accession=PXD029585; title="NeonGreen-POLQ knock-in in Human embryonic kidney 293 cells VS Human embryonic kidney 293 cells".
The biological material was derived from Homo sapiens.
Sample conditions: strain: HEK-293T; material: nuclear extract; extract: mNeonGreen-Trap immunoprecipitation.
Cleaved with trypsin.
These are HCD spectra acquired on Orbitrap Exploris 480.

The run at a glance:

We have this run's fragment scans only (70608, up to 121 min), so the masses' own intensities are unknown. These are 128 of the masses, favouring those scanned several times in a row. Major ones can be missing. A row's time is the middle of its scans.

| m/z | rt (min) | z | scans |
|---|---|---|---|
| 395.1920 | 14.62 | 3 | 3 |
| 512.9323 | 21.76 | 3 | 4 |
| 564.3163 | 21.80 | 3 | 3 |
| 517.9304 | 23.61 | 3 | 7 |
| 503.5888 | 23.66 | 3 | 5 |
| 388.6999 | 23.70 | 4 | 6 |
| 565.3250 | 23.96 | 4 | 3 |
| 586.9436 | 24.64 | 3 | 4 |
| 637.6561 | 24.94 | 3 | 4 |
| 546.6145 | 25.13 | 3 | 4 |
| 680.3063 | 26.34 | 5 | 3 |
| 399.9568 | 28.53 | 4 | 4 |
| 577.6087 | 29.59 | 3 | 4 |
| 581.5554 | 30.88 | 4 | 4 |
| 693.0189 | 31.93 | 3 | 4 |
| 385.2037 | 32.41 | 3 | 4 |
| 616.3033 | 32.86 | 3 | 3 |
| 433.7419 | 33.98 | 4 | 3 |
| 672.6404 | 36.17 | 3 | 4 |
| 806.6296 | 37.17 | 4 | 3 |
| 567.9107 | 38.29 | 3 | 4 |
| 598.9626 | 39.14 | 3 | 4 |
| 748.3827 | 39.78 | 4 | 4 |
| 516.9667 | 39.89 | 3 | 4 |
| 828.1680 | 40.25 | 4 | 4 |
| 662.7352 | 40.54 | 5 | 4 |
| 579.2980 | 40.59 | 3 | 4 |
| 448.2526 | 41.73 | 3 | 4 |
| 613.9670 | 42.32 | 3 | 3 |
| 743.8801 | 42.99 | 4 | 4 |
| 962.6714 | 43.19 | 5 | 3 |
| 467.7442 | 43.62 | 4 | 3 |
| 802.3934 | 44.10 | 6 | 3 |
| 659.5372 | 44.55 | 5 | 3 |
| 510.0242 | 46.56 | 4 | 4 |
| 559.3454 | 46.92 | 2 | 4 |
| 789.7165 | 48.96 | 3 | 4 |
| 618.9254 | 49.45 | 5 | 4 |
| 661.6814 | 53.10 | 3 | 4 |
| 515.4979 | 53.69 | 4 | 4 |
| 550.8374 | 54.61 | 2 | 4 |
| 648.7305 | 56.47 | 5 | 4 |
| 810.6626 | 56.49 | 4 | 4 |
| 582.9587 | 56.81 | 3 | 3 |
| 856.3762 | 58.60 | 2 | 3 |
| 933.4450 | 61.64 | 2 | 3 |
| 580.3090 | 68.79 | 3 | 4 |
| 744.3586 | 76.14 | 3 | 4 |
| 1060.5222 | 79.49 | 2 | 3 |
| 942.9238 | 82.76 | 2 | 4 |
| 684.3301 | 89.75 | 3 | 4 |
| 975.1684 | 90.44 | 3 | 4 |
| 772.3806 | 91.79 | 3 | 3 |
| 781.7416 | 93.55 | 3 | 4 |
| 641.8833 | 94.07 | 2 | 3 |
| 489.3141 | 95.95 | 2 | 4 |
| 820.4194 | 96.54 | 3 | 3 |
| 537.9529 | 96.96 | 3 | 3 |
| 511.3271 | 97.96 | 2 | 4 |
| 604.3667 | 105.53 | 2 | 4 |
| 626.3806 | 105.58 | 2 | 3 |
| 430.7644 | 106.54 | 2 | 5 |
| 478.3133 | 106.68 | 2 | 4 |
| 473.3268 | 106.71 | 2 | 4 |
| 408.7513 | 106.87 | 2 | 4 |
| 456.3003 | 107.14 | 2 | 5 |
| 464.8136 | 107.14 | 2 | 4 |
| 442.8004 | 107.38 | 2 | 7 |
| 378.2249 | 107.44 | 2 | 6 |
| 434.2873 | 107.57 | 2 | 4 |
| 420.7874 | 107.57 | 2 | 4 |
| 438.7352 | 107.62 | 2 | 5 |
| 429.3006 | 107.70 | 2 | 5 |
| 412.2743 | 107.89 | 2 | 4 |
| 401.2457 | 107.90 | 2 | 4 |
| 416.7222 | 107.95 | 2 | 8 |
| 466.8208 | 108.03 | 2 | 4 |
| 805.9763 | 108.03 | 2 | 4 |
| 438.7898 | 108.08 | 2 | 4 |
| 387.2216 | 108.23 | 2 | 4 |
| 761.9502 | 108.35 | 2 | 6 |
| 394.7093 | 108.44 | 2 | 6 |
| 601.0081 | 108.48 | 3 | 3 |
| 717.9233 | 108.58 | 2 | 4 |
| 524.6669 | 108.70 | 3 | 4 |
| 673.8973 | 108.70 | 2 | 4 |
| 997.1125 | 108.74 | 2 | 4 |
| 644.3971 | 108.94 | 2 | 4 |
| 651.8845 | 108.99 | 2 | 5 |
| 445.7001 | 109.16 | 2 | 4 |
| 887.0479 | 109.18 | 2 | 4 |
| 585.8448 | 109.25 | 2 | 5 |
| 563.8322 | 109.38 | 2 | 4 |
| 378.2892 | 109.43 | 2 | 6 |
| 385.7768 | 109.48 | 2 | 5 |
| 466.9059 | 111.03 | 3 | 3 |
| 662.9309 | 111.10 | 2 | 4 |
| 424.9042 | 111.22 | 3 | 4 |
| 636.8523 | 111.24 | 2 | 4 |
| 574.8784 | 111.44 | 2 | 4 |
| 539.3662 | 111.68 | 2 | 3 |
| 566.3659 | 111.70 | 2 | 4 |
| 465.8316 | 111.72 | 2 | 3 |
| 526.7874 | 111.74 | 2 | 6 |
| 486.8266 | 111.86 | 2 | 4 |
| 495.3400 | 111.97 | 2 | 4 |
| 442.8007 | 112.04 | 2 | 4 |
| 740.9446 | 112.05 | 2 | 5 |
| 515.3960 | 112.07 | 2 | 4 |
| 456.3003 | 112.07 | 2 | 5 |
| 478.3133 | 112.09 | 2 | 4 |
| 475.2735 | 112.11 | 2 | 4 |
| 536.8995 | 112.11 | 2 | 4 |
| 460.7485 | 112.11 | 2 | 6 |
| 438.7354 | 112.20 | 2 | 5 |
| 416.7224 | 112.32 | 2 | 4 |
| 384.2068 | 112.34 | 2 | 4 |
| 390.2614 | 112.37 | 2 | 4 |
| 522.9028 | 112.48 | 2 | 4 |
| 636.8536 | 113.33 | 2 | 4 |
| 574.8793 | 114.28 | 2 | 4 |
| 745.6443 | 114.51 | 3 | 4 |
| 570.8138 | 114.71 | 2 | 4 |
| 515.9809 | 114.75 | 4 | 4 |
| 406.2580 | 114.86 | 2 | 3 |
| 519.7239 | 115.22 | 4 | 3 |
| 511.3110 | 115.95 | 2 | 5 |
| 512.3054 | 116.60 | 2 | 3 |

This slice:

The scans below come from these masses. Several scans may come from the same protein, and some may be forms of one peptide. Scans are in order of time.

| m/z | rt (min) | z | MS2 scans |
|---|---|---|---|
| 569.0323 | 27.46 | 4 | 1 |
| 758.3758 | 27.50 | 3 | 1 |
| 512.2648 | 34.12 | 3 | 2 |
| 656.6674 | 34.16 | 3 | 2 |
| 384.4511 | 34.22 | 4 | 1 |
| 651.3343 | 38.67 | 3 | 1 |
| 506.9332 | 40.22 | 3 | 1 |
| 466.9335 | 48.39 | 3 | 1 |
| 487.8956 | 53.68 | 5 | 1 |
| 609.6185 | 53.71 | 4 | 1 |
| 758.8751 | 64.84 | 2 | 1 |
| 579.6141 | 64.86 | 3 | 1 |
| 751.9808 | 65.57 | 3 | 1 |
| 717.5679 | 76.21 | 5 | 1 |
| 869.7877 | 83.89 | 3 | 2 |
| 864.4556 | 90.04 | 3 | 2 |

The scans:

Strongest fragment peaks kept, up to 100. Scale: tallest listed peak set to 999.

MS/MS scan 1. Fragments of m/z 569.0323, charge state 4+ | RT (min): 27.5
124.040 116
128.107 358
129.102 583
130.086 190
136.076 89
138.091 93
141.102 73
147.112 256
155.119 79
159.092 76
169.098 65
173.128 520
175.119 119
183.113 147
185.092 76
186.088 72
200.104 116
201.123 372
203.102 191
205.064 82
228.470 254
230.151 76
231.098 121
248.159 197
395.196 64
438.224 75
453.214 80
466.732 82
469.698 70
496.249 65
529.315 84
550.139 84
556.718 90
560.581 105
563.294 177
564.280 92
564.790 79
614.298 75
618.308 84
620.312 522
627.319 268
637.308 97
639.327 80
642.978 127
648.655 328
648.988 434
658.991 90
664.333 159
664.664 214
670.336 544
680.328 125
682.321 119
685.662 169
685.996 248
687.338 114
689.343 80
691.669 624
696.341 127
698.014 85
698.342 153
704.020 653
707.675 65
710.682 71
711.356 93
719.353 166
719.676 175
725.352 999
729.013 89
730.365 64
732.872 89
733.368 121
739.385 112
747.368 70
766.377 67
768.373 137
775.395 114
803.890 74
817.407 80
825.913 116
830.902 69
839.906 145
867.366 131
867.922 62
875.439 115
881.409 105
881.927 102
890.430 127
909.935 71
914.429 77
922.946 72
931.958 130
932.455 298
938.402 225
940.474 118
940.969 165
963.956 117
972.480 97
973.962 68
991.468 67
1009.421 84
Fragment ions: y1-H2O 129.102, y1-NH3 130.086, y1 147.112, imm. W 159.092, a2 173.128, b2-H2O 183.113, b2 201.123, y2-H2O 230.151, y2 248.159, y3 395.196, y4 496.249, y15(3+) 648.655, y15(3+) M+1 648.988, y10-H2O(2+) 664.333, y5 682.321, y16(3+) 691.669, b12-NH3(2+) 719.353, y17(3+) 725.352, y15-CH4SO(2+) 940.474, y15-CH4SO(2+) M+1 940.969, y15-NH3(2+) 963.956, y15(2+) 972.480
Leading candidate: VTEGQQERLERQHWTM(ox)TK, highly likely, 90%

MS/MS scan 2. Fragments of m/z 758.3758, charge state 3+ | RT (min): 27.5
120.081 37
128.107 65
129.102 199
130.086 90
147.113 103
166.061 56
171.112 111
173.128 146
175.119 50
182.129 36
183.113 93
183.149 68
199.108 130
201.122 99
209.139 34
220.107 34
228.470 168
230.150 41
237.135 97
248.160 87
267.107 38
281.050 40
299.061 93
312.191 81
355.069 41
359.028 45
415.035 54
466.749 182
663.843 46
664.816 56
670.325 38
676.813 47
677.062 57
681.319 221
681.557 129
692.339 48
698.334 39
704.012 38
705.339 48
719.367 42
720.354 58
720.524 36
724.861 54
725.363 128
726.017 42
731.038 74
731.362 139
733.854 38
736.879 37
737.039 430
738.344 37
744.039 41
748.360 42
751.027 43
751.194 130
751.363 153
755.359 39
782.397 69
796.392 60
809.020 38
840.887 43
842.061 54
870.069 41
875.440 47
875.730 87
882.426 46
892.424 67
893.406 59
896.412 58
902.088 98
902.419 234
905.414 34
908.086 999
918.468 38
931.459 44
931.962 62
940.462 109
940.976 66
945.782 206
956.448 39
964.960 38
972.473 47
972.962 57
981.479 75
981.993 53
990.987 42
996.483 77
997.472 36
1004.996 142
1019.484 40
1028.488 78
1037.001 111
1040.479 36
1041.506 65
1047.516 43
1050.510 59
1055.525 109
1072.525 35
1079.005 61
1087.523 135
The same neutral mass as scan 1, in a different charge state and at about the same time. Shared peaks include that scan's b2, y1, y2 and y15(2+).
Fragment ions: y1-H2O 129.102, y1-NH3 130.086, y1 147.113, a2 173.128, b2-H2O 183.113, b2 201.122, y2-H2O 230.150, y2 248.160, b11(2+) 663.843, y10-NH3(2+) 664.816, b12-NH3(2+) 719.367, prec-CH4SO(3+) 737.039, b13(2+) 796.392, b15-NH3(2+) 931.459, b15-NH3(2+) M+1 931.962, y15(2+) 972.473, y16-CH4SO(2+) 1004.996, y16-NH3(2+) 1028.488, y16(2+) 1037.001, y17-CH4SO(2+) 1055.525, y17-NH3(2+) 1079.005, y17(2+) 1087.523
Leading candidate: VTEGQQERLERQHWTM(ox)TK, highly likely, 90%

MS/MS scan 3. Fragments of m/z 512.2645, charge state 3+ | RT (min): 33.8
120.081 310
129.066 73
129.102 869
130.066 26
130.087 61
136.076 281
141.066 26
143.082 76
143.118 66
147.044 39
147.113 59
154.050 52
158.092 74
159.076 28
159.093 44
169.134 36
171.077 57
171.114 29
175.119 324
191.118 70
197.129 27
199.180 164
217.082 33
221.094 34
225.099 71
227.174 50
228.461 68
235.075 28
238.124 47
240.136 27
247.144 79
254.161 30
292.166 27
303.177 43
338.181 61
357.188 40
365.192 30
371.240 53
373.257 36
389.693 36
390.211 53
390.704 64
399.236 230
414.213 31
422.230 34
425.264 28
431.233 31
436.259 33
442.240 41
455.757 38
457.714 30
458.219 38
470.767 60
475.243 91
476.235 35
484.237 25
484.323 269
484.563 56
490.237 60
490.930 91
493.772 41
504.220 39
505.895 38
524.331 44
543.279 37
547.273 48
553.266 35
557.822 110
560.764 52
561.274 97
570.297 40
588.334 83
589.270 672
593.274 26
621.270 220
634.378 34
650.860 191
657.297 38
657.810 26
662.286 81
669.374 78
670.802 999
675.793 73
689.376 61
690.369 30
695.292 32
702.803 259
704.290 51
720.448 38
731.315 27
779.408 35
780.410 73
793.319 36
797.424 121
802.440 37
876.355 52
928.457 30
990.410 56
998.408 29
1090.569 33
Fragment ions: y1-NH3 158.092, imm. W 159.093, b2-CH4SO 171.077, y1 175.119, b2 235.075, y3 373.257, y7(2+) 436.259, prec-CH4SO(3+) 490.930, y8(2+) 493.772, y9(2+) 557.822, y10(2+) 650.860
Leading candidate: SM(ox)WKDRNLDVVR, highly likely, 90%
Probably mixed in: AFSHSSNLTLHYR, charge 3, m/z 511.59; its peaks: y2 338.181, y3 475.243, y5 689.376, b7 731.315, y9 1090.569

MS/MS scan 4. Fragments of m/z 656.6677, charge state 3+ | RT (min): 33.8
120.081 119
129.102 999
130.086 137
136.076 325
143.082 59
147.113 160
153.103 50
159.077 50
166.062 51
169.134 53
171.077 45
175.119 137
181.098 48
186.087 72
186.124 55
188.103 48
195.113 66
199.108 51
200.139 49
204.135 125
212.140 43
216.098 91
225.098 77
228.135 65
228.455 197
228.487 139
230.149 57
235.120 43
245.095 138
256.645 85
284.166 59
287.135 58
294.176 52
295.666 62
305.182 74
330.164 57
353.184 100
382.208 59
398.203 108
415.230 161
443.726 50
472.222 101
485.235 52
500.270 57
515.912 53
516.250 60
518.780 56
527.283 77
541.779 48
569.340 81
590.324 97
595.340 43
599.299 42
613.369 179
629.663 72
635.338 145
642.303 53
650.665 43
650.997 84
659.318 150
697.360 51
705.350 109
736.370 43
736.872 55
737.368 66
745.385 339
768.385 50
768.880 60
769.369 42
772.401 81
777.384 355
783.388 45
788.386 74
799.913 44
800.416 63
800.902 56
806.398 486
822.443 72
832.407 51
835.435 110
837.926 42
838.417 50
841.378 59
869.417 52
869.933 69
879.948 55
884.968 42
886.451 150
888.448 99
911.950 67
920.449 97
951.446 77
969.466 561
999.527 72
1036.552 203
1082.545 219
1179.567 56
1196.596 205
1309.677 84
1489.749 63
Fragment ions: y1-H2O 129.102, y1-NH3 130.086, imm. Y 136.076, y1 147.113, internal TG 159.077, internal GQ 186.087, y2-H2O 186.124, internal IN-CO 200.139, y2 204.135, b2-H2O 212.140, internal IN 228.135, b2 230.149, internal PM(ox) 245.095, b5(2+) 256.645, internal TGQ 287.135, y5(2+) 295.666, y3 305.182, b6(2+) 330.164, y6(2+) 353.184, b4-NH3 398.203, b4 415.230, b8(2+) 443.726, internal PM(ox)IN 472.222, y8(2+) 485.235, b9(2+) 500.270, y9(2+) 541.779, y5 590.324, prec-CH4SO(3+) 635.338, prec-H2O(3+) 650.665, prec-NH3(3+) 650.997, b6 659.318, y6 705.350, y13-CH4SO(2+) 745.385, y13-H2O(2+) 768.385, y13-NH3(2+) 768.880, b7 772.401, y13(2+) 777.384, y7-H2O 788.386, y7 806.398, b8-CH4SO 822.443, b14(2+) 832.407, y15-CH4SO(2+) 837.926, b8-NH3 869.417, y15(2+) 869.933, b8 886.451, y16-CH4SO(2+) 888.448, y16-NH3(2+) 911.950, y16(2+) 920.449, y8-H2O 951.446, y8 969.466, b9 999.527, y9 1082.545, y10-NH3 1179.567, y10 1196.596, y11 1309.677
Leading candidate: KTGQPM(ox)INLYTDRETGK, almost certain, 99%

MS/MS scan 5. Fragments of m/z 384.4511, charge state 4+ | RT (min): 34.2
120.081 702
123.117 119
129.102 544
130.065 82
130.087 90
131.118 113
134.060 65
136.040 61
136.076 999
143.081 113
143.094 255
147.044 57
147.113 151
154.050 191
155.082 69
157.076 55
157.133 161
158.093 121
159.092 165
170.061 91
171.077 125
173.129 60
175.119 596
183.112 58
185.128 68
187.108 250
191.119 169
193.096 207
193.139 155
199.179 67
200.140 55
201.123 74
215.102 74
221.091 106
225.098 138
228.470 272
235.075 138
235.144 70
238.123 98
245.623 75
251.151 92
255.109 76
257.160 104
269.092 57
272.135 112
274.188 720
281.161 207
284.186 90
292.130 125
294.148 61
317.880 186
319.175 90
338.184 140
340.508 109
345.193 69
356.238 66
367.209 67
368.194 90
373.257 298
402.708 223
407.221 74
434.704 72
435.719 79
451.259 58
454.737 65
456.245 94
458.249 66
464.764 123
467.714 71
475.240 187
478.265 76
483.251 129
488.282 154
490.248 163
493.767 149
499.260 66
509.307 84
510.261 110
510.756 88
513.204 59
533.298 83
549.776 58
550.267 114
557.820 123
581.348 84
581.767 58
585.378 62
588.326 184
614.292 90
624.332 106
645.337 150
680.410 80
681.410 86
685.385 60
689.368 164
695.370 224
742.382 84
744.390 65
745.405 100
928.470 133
The same neutral mass as scan 3, at another charge and at about the same time. Recurring here: that scan's b2, y1, y3, y8(2+) and y9(2+).
Fragment ions: y1-NH3 158.093, imm. W 159.092, b2-CH4SO 171.077, y1 175.119, b2 235.075, y2-NH3 257.160, y2 274.188, y3 373.257, b7(2+) 467.714, y11(3+) 483.251, y4 488.282, y8(2+) 493.767, internal DRNL 499.260, y9(2+) 557.820, b9(2+) 581.767
Leading candidate: SM(ox)WKDRNLDVVR, almost certain, 99%

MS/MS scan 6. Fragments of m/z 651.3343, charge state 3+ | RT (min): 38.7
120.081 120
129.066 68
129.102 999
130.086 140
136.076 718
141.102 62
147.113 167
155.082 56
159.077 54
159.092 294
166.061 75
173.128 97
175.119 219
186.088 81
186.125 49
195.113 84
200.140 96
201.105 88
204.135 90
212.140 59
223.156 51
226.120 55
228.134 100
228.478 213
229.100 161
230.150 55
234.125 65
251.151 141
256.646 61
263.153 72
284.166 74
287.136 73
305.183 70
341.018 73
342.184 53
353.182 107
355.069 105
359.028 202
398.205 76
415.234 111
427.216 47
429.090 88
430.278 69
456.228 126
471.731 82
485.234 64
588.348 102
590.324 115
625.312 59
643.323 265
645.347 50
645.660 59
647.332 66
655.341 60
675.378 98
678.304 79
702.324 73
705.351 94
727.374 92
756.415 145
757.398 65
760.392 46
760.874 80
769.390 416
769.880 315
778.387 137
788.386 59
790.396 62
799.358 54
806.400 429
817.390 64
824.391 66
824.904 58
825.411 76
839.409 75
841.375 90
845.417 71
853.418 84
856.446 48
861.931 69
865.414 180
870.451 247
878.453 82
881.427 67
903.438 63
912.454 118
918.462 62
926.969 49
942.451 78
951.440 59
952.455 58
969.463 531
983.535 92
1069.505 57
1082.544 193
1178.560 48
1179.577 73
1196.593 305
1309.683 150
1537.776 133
Against scan 4, this peptide measures about 16.00 Da lighter. Recurring here: scan 4's y6, y6(2+), y7, y8, y8(2+), y9, y10 and y11. Moved by the same mass, divided by the ion's charge: scan 4's b6 to 643.323, b7 to 756.415, b8 to 870.451, b9 to 983.535, y13(2+) to 769.390.
Fragment ions: y1-H2O 129.102, y1-NH3 130.086, imm. Y 136.076, y1 147.113, internal TG 159.077, internal GQ 186.088, y2-H2O 186.125, internal IN-CO 200.140, internal PM-CO 201.105, y2 204.135, b2-H2O 212.140, internal QP 226.120, internal IN 228.134, internal PM 229.100, b2 230.150, b5(2+) 256.646, internal TGQ 287.136, y3 305.183, internal PMI 342.184, y6(2+) 353.182, b4-NH3 398.205, b4 415.234, b8-NH3(2+) 427.216, internal PMIN 456.228, y8(2+) 485.234, y5 590.324, b6-H2O 625.312, b6 643.323, prec-NH3(3+) 645.660, y11(2+) 655.341, y6 705.351, b7 756.415, y13-H2O(2+) 760.392, y13-NH3(2+) 760.874, y13(2+) 769.390, y7-H2O 788.386, y7 806.400, y14-NH3(2+) 824.904, y14-NH3(2+) M+1 825.411, b8-NH3 853.418, y15(2+) 861.931, b8 870.451, b16(2+) 903.438, y16(2+) 912.454, y8-H2O 951.440, y8 969.463, b9 983.535, y9 1082.544, y10-NH3 1179.577, y10 1196.593, y11 1309.683, y13 1537.776
Leading candidate: KTGQPMINLYTDRETGK, almost certain, 99%

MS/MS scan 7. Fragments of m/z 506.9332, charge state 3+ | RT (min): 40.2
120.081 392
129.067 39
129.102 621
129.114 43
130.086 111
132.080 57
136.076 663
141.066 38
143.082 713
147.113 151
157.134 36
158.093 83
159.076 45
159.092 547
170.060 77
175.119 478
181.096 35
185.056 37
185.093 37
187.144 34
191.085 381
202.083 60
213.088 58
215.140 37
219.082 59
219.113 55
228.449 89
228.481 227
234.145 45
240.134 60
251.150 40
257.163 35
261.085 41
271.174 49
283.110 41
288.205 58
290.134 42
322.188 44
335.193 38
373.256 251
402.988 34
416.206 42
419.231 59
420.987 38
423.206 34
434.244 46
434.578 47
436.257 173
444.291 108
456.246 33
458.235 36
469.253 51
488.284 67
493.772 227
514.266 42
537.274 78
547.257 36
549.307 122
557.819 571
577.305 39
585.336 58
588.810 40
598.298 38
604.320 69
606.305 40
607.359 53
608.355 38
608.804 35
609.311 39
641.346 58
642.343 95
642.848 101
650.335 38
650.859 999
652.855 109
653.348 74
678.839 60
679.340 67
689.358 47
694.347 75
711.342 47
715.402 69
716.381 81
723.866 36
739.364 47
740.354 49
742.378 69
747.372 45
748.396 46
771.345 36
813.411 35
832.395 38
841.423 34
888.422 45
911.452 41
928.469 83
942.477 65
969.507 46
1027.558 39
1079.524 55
Against scan 3, this peptide measures about 15.99 Da lighter. Shared peaks include that scan's y1, y3, y7(2+), y8(2+), y9(2+) and y10(2+). Shifted by that mass: that scan's b2 to 219.082.
Fragment ions: imm. R 129.114, y1-NH3 158.093, imm. W 159.092, y1 175.119, a2 191.085, b2 219.082, y2-NH3 257.163, y3 373.256, y10(3+) 434.244, y10(3+) M+1 434.578, y7(2+) 436.257, y4 488.284, y8(2+) 493.772, y9-NH3(2+) 549.307, y9(2+) 557.819, y10-NH3(2+) 642.343, y10-NH3(2+) M+1 642.848, y10(2+) 650.859, y6 715.402, y11(2+) 716.381, y8-NH3 969.507
Leading candidate: SMWKDRNLDVVR, almost certain, 99%

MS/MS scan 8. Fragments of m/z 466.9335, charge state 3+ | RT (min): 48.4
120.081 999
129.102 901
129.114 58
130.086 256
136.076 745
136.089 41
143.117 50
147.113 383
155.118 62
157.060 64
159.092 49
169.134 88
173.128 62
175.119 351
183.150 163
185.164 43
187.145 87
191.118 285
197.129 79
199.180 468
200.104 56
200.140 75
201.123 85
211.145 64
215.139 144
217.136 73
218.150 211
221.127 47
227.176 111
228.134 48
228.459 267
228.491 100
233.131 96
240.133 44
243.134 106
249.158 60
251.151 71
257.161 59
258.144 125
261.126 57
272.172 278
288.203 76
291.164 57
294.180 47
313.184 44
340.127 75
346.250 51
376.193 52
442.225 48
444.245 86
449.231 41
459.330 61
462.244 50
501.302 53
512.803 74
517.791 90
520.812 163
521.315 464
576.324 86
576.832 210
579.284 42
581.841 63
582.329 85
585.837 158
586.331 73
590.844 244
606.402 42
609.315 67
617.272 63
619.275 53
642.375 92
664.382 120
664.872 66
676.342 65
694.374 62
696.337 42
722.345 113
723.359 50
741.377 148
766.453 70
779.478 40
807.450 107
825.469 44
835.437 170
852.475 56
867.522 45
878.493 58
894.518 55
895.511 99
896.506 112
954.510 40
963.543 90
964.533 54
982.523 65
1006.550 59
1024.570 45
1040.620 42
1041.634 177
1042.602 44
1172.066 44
Fragment ions: imm. F 120.081, y1-H2O 129.102, imm. R 129.114, y1-NH3 130.086, y1 147.113, a2 191.118, y2-H2O 200.140, y2-NH3 201.123, y2 218.150, y3 346.250, y4 459.330, b4 462.244, y10-H2O(2+) 581.841, b10-H2O(2+) 582.329, y10(2+) 590.844, y5 606.402, b5 609.315, y11(2+) 664.382
Leading candidate: AFSRFPSFLKAK, almost certain, 99%

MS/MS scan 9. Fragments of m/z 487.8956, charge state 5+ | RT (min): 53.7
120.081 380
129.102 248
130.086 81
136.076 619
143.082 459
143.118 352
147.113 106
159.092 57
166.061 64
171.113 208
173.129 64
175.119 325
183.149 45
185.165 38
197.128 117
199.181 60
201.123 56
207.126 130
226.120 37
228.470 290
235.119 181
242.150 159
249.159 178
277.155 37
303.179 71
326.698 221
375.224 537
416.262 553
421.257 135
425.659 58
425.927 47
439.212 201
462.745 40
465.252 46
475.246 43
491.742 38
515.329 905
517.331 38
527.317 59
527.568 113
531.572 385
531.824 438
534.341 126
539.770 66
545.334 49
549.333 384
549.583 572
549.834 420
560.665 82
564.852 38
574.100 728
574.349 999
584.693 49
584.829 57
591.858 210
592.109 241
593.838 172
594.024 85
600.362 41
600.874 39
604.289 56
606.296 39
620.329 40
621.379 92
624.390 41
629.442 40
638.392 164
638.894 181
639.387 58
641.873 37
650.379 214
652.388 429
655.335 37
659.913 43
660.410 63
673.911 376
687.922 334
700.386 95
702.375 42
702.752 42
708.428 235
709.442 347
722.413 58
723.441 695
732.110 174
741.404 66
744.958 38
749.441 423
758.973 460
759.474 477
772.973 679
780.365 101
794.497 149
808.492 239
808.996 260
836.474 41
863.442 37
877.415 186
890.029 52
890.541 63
Fragment ions: imm. F 120.081, b2 143.082, y1 175.119, b3 242.150, y2 303.179, y5(2+) 326.698, y6(2+) 375.224, y3 416.262, y4 515.329, y5 652.388, y18(3+) 708.428, y19(3+) 732.110, y6 749.441
Leading candidate: AAVAPQRAPILR(me2)PAFVPHVLQR, less likely, 20% or AAVAPQR(me2)APILRPAFVPHVLQR, less likely, 15%
The doubt is over which residue is modified.

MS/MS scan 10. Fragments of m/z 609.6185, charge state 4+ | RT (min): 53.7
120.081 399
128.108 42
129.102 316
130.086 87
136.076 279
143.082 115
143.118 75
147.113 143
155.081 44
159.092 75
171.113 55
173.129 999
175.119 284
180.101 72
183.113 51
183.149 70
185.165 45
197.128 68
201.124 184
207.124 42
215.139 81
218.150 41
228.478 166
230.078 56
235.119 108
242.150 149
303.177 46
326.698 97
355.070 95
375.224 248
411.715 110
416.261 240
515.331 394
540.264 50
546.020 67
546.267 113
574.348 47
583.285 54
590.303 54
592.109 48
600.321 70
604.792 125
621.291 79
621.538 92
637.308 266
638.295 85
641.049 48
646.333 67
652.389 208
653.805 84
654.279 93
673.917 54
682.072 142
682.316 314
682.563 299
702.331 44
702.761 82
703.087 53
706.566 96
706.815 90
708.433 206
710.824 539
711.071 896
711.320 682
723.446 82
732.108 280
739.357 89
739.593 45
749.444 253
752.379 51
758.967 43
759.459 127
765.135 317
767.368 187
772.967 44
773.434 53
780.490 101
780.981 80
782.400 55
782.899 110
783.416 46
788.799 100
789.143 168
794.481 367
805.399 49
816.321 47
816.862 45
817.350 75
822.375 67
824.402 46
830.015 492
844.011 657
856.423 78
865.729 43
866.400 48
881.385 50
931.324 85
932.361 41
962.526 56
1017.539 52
Fragment ions: imm. F 120.081, b2 143.082, y1 175.119, b3 242.150, y2 303.177, y5(2+) 326.698, y6(2+) 375.224, y3 416.261, y4 515.331, b18(3+) 641.049, y5 652.389, y18(3+) 708.433, y19(3+) 732.108, y6 749.444, y20(3+) 765.135, b15(2+) 794.481, b16(2+) 844.011
Leading candidate: AAVAPQRAPILR(me2)PAFVPHVLQR, about even, 40% or AAVAPQR(me2)APILRPAFVPHVLQR, about even, 40%
The doubt is over which residue is modified.

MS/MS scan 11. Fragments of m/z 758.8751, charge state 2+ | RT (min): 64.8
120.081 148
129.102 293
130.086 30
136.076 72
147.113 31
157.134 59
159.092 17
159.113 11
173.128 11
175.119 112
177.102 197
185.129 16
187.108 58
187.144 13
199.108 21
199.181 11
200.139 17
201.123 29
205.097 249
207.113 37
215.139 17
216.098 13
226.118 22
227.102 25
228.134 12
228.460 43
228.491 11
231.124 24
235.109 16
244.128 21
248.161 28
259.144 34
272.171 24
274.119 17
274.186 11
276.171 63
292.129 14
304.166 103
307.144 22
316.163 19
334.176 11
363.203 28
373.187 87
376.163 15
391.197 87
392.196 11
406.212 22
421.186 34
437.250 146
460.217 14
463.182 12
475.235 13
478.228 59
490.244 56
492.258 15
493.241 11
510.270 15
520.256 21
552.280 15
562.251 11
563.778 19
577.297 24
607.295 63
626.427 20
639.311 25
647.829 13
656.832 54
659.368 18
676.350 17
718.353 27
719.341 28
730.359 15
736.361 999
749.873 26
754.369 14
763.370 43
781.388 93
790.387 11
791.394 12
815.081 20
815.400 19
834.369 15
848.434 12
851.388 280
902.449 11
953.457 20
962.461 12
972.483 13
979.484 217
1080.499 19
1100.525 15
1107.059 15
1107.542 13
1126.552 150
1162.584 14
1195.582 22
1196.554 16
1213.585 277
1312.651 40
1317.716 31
Fragment ions: imm. F 120.081, imm. Y 136.076, internal VS-CO 159.113, y1 175.119, a2 177.102, internal VS 187.108, b2 205.097, internal SF-CO 207.113, internal SF 235.109, internal KD 244.128, y2 274.186, a3 276.171, b3 304.166, internal FVS-H2O 316.163, internal FVS 334.176, a4 363.203, b4-H2O 373.187, b4 391.197, y3 437.250, internal PSDY 463.182, internal SFKD 478.228, y8(2+) 490.244, b5-H2O 520.256, y4 552.280, internal PSDYV 562.251, y9(2+) 563.778, y10(2+) 607.295, y5 639.311, y11-H2O(2+) 647.829, y11(2+) 656.832, y6-H2O 718.353, y6-NH3 719.341, y12(2+) 730.359, y6 736.361, prec-H2O(2+) 749.873, b7-H2O 763.370, b7 781.388, y7-NH3 834.369, y7 851.388, y8-NH3 962.461, y8 979.484, b10 1080.499, y9 1126.552, y10-H2O 1195.582, y10-NH3 1196.554, y10 1213.585, y11 1312.651
Leading candidate: GFVSFKDPSDYVR, almost certain, 99%

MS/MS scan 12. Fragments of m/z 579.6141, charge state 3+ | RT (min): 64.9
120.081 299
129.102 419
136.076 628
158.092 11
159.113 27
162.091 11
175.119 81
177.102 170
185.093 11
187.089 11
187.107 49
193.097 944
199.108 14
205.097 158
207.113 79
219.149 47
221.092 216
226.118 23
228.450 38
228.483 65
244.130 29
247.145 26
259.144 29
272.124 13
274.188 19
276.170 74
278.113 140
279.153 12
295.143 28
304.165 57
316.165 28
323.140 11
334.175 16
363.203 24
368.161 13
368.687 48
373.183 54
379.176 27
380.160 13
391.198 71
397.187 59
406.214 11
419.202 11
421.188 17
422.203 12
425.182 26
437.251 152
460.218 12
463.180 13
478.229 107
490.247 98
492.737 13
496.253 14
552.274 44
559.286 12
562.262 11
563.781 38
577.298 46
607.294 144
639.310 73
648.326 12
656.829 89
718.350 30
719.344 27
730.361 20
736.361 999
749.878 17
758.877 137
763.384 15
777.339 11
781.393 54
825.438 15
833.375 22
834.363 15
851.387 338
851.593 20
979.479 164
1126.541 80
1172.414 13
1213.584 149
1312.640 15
Compared with scan 11, the neutral mass is about 220.08 Da heavier. Shared peaks include that scan's y8(2+), y9, y9(2+), y10, y10(2+), y11, y11(2+) and y12(2+). Moved by the same mass: scan 11's b2 to 425.182 (b4 here).
Fragment ions: imm. F 120.081, imm. Y 136.076, y1-NH3 158.092, internal VS-CO 159.113, y1 175.119, internal GF-CO 177.102, internal PS 185.093, internal VS 187.107, a2 193.097, internal GF 205.097, internal FV-CO 219.149, b2 221.092, internal KD 244.130, internal FV 247.145, y2 274.188, internal FK 276.170, b3 278.113, internal GFV 304.165, internal FVS-H2O 316.165, internal FVS 334.175, internal SFK 363.203, internal YGF 368.161, y6(2+) 368.687, internal FKD 391.198, a4 397.187, b4 425.182, y3 437.251, internal PSDY 463.180, internal SFKD 478.229, y8(2+) 490.247, y4 552.274, y9(2+) 563.781, y10(2+) 607.294, y5 639.310, y11-NH3(2+) 648.326, y11(2+) 656.829, y6-H2O 718.350, y6-NH3 719.344, y12(2+) 730.361, y6 736.361, y13-H2O(2+) 749.878, y13(2+) 758.877, y7-H2O 833.375, y7-NH3 834.363, y7 851.387, y8 979.479, y9 1126.541, y10 1213.584, y11 1312.640
Leading candidate: GYGFVSFKDPSDYVR, almost certain, 99%

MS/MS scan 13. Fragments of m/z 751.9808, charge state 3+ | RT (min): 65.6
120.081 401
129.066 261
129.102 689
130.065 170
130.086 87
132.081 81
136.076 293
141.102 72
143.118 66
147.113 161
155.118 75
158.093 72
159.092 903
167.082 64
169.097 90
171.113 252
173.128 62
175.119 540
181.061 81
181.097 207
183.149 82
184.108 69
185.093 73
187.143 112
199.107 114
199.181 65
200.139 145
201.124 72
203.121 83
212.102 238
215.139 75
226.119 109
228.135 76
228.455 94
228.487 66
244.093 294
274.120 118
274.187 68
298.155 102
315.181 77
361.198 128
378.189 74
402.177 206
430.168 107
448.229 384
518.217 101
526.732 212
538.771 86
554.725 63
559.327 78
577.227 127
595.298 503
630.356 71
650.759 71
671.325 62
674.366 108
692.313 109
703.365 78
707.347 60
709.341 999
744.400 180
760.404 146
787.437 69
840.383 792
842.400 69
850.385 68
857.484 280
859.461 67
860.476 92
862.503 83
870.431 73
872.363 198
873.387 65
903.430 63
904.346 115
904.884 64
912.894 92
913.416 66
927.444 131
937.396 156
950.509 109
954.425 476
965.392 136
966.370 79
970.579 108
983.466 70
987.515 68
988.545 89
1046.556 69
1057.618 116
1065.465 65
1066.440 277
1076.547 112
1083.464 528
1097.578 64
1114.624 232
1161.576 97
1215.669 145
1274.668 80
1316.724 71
Fragment ions: imm. F 120.081, b2 129.066, y1-NH3 158.093, imm. W 159.092, y1 175.119, internal PN-CO 184.108, internal PN 212.102, b3 244.093, internal SW 274.120, y4(2+) 298.155, internal WK 315.181, y2 361.198, a4 402.177, b4 430.168, y3 448.229, b11-H2O(2+) 577.227, y4 595.298, b12(2+) 650.759, y5-NH3 692.313, y5 709.341, y6 840.383, b8 872.363, y15(2+) 912.894, y7-NH3 937.396, y7 954.425, y8-H2O 1065.465, y8-NH3 1066.440, y8 1083.464
Leading candidate: AGDWKCPNP(ox)T(-h2o)CENMNFSWR, more likely than not, 70% or AGDW(ox)KCPNPT(-h2o)CENMNFSWR, less likely, 15%
The doubt is over which residue is modified.

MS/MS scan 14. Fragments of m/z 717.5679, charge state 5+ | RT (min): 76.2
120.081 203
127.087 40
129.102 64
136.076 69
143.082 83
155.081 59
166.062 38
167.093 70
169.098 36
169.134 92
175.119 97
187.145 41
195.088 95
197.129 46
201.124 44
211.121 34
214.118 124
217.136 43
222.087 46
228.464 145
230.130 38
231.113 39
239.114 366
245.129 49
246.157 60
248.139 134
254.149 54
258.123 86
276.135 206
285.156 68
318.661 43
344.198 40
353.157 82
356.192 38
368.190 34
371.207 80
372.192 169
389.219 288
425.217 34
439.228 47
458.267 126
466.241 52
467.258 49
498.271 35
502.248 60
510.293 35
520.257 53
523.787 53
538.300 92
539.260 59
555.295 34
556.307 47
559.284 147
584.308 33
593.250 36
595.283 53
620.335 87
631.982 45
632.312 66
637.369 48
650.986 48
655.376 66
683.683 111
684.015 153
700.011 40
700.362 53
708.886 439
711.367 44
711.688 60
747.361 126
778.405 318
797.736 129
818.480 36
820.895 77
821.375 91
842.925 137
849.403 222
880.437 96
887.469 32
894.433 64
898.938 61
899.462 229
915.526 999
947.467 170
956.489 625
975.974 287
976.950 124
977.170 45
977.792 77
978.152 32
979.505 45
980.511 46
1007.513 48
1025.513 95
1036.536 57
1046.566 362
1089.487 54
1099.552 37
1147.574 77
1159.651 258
Fragment ions: imm. F 120.081, b2 143.082, y1 175.119, b3 214.118, y2 246.157, internal VGP 254.149, b4 285.156, internal PFV 344.198, b5 356.192, b6-H2O 439.228, internal PPFVG 498.271, b7-H2O 538.300, internal PVGFGP 555.295, b7 556.307, y5 559.284, y10(2+) 584.308, y18(3+) 631.982, y18(3+) M+1 632.312, b8-H2O 637.369, y19(3+) 650.986, b8 655.376, y20(3+) 684.015, y14(2+) 747.361, y23(3+) 797.736, y15(2+) 820.895, y16(2+) 849.403, y17(2+) 898.938, y18(2+) 947.467, y19(2+) 975.974, b11 980.511, y20(2+) 1025.513, y22(2+) 1147.574
Leading candidate: AAAAATVVPPMVGGPPFVGPVGFGPGDRSHLDSPEAR, almost certain, 99%
Probably mixed in: QFIMPVVSAISSR, charge 2, m/z 717.89; its peaks: b2 276.135, b3 389.219, b4 520.257, y6 620.335, y9 915.526, y10 1046.566, y11 1159.651

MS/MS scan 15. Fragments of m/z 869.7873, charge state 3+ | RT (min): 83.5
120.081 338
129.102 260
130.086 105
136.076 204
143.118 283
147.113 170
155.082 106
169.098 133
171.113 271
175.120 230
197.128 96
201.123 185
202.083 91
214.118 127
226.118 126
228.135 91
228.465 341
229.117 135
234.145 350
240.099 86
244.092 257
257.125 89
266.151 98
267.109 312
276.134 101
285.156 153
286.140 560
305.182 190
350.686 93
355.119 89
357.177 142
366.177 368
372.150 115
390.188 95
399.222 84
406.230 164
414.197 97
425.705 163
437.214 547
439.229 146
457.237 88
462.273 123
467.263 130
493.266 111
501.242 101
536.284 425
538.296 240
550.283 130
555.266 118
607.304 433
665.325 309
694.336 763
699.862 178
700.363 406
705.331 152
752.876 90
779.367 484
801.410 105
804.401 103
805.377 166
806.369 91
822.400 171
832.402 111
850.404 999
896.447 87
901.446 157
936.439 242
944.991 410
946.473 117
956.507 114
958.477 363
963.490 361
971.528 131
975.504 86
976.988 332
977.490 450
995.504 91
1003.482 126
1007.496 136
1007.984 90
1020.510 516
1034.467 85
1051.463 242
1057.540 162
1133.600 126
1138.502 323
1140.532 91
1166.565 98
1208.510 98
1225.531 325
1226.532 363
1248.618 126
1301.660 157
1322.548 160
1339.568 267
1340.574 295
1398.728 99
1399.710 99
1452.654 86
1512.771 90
Against scan 14, the neutral mass is about 976.46 Da lighter. The peaks in common include that scan's b3, b4 and y1.
Fragment ions: imm. F 120.081, y1 175.120, b3 214.118, b4 285.156, b6-H2O 439.229, b6 457.237, y5 501.242, b7-H2O 538.296, y14(2+) 699.862, y7 705.331, y8 804.401, y9 901.446, y20-CH4SO(2+) 944.991, y10 958.477, y20(2+) 976.988, y20(2+) M+1 977.490, y11 1057.540, y13 1301.660, y14 1398.728, y16 1512.771
Leading candidate: AAAAATVVPPM(ox)VGGPPFVGPVGFGPGDR, almost certain, 99%

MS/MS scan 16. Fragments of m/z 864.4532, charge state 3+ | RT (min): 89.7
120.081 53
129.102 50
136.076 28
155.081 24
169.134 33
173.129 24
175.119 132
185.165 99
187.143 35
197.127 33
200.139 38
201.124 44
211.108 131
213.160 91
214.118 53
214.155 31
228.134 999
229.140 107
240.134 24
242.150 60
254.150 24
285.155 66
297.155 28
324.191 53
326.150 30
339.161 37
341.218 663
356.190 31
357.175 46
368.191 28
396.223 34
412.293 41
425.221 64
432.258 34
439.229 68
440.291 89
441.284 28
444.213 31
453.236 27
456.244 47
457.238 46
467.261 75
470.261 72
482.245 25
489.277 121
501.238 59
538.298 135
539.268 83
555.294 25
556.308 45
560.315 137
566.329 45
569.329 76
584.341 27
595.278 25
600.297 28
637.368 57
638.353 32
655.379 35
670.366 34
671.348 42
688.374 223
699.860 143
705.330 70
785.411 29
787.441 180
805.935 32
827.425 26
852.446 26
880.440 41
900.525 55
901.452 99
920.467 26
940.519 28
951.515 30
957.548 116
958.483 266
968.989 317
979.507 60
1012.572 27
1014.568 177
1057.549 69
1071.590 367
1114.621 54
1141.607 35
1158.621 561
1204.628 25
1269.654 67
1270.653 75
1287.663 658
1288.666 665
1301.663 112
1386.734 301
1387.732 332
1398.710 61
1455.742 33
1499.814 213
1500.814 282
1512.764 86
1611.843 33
Relative to scan 15, the neutral mass is about 16.00 Da lighter. Recurring here: scan 15's y7, y9, y10, y11, y13, y14, y14(2+) and y16. Moved by the same mass, divided by the ion's charge: that scan's y20(2+) to 968.989.
Fragment ions: imm. F 120.081, y1 175.119, b3 214.118, internal VGP 254.150, b4 285.155, internal PPM 326.150, b5 356.190, internal VPPM 425.221, b6-H2O 439.229, y4 444.213, b6 457.238, internal PPMVG 482.245, y5 501.238, b7-H2O 538.298, internal PPMVGG 539.268, internal PVGFGP 555.294, b7 556.308, b8-H2O 637.368, b8 655.379, y14(2+) 699.860, y7 705.330, y9 901.452, y19(2+) 920.467, y10 958.483, y20(2+) 968.989, y11 1057.549, y12 1204.628, y13 1301.663, b16 1387.732, y14 1398.710, y15 1455.742, y16 1512.764, y17 1611.843
Leading candidate: AAAAATVVPPMVGGPPFVGPVGFGPGDR, almost certain, 99%

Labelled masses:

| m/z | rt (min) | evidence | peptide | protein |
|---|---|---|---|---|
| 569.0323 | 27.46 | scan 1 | VTEGQQERLERQHWTM(ox)TK | TRIM28 |
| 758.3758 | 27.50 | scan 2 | VTEGQQERLERQHWTM(ox)TK | TRIM28 |
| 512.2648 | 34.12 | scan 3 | SM(ox)WKDRNLDVVR | RBM42 |
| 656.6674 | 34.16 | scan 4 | KTGQPM(ox)INLYTDRETGK | FUS |
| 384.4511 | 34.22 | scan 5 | SM(ox)WKDRNLDVVR | RBM42 |
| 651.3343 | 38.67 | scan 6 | KTGQPMINLYTDRETGK | FUS |
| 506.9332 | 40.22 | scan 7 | SMWKDRNLDVVR | RBM42 |
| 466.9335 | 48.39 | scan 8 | AFSRFPSFLKAK | RBM42 |
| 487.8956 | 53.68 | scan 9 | AAVAPQRAPILR(me2)PAFVPHVLQR (only a guess) | RBM42, if the peptide is right |
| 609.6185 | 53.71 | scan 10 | AAVAPQRAPILR(me2)PAFVPHVLQR (only a guess) | RBM42, if the peptide is right |
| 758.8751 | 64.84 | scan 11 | GFVSFKDPSDYVR | RBM42 |
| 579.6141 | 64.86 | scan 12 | GYGFVSFKDPSDYVR | RBM42 |
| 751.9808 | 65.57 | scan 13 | AGDWKCPNP(ox)T(-h2o)CENMNFSWR (site uncertain) | FUS |
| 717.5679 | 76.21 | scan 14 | AAAAATVVPPMVGGPPFVGPVGFGPGDRSHLDSPEAR | RBM42 |
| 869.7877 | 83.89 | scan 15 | AAAAATVVPPM(ox)VGGPPFVGPVGFGPGDR | RBM42 |
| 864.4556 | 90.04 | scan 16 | AAAAATVVPPMVGGPPFVGPVGFGPGDR | RBM42 |

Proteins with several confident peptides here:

- Scans 3, 5, 7, 8, 11, 12, 14, 15 and 16: 6 peptides of RNA-binding protein 42 (RBM42, Q9BTD8). These scans cover residues 103-139, 400-411, 423-437 and 457-468 of its 480 residues. Scans 9 and 10 may belong here too.
- Scans 4, 6 and 13: 2 peptides of RNA-binding protein FUS (FUS, P35637). These scans cover residues 316-332 and 423-441 of its 526 residues.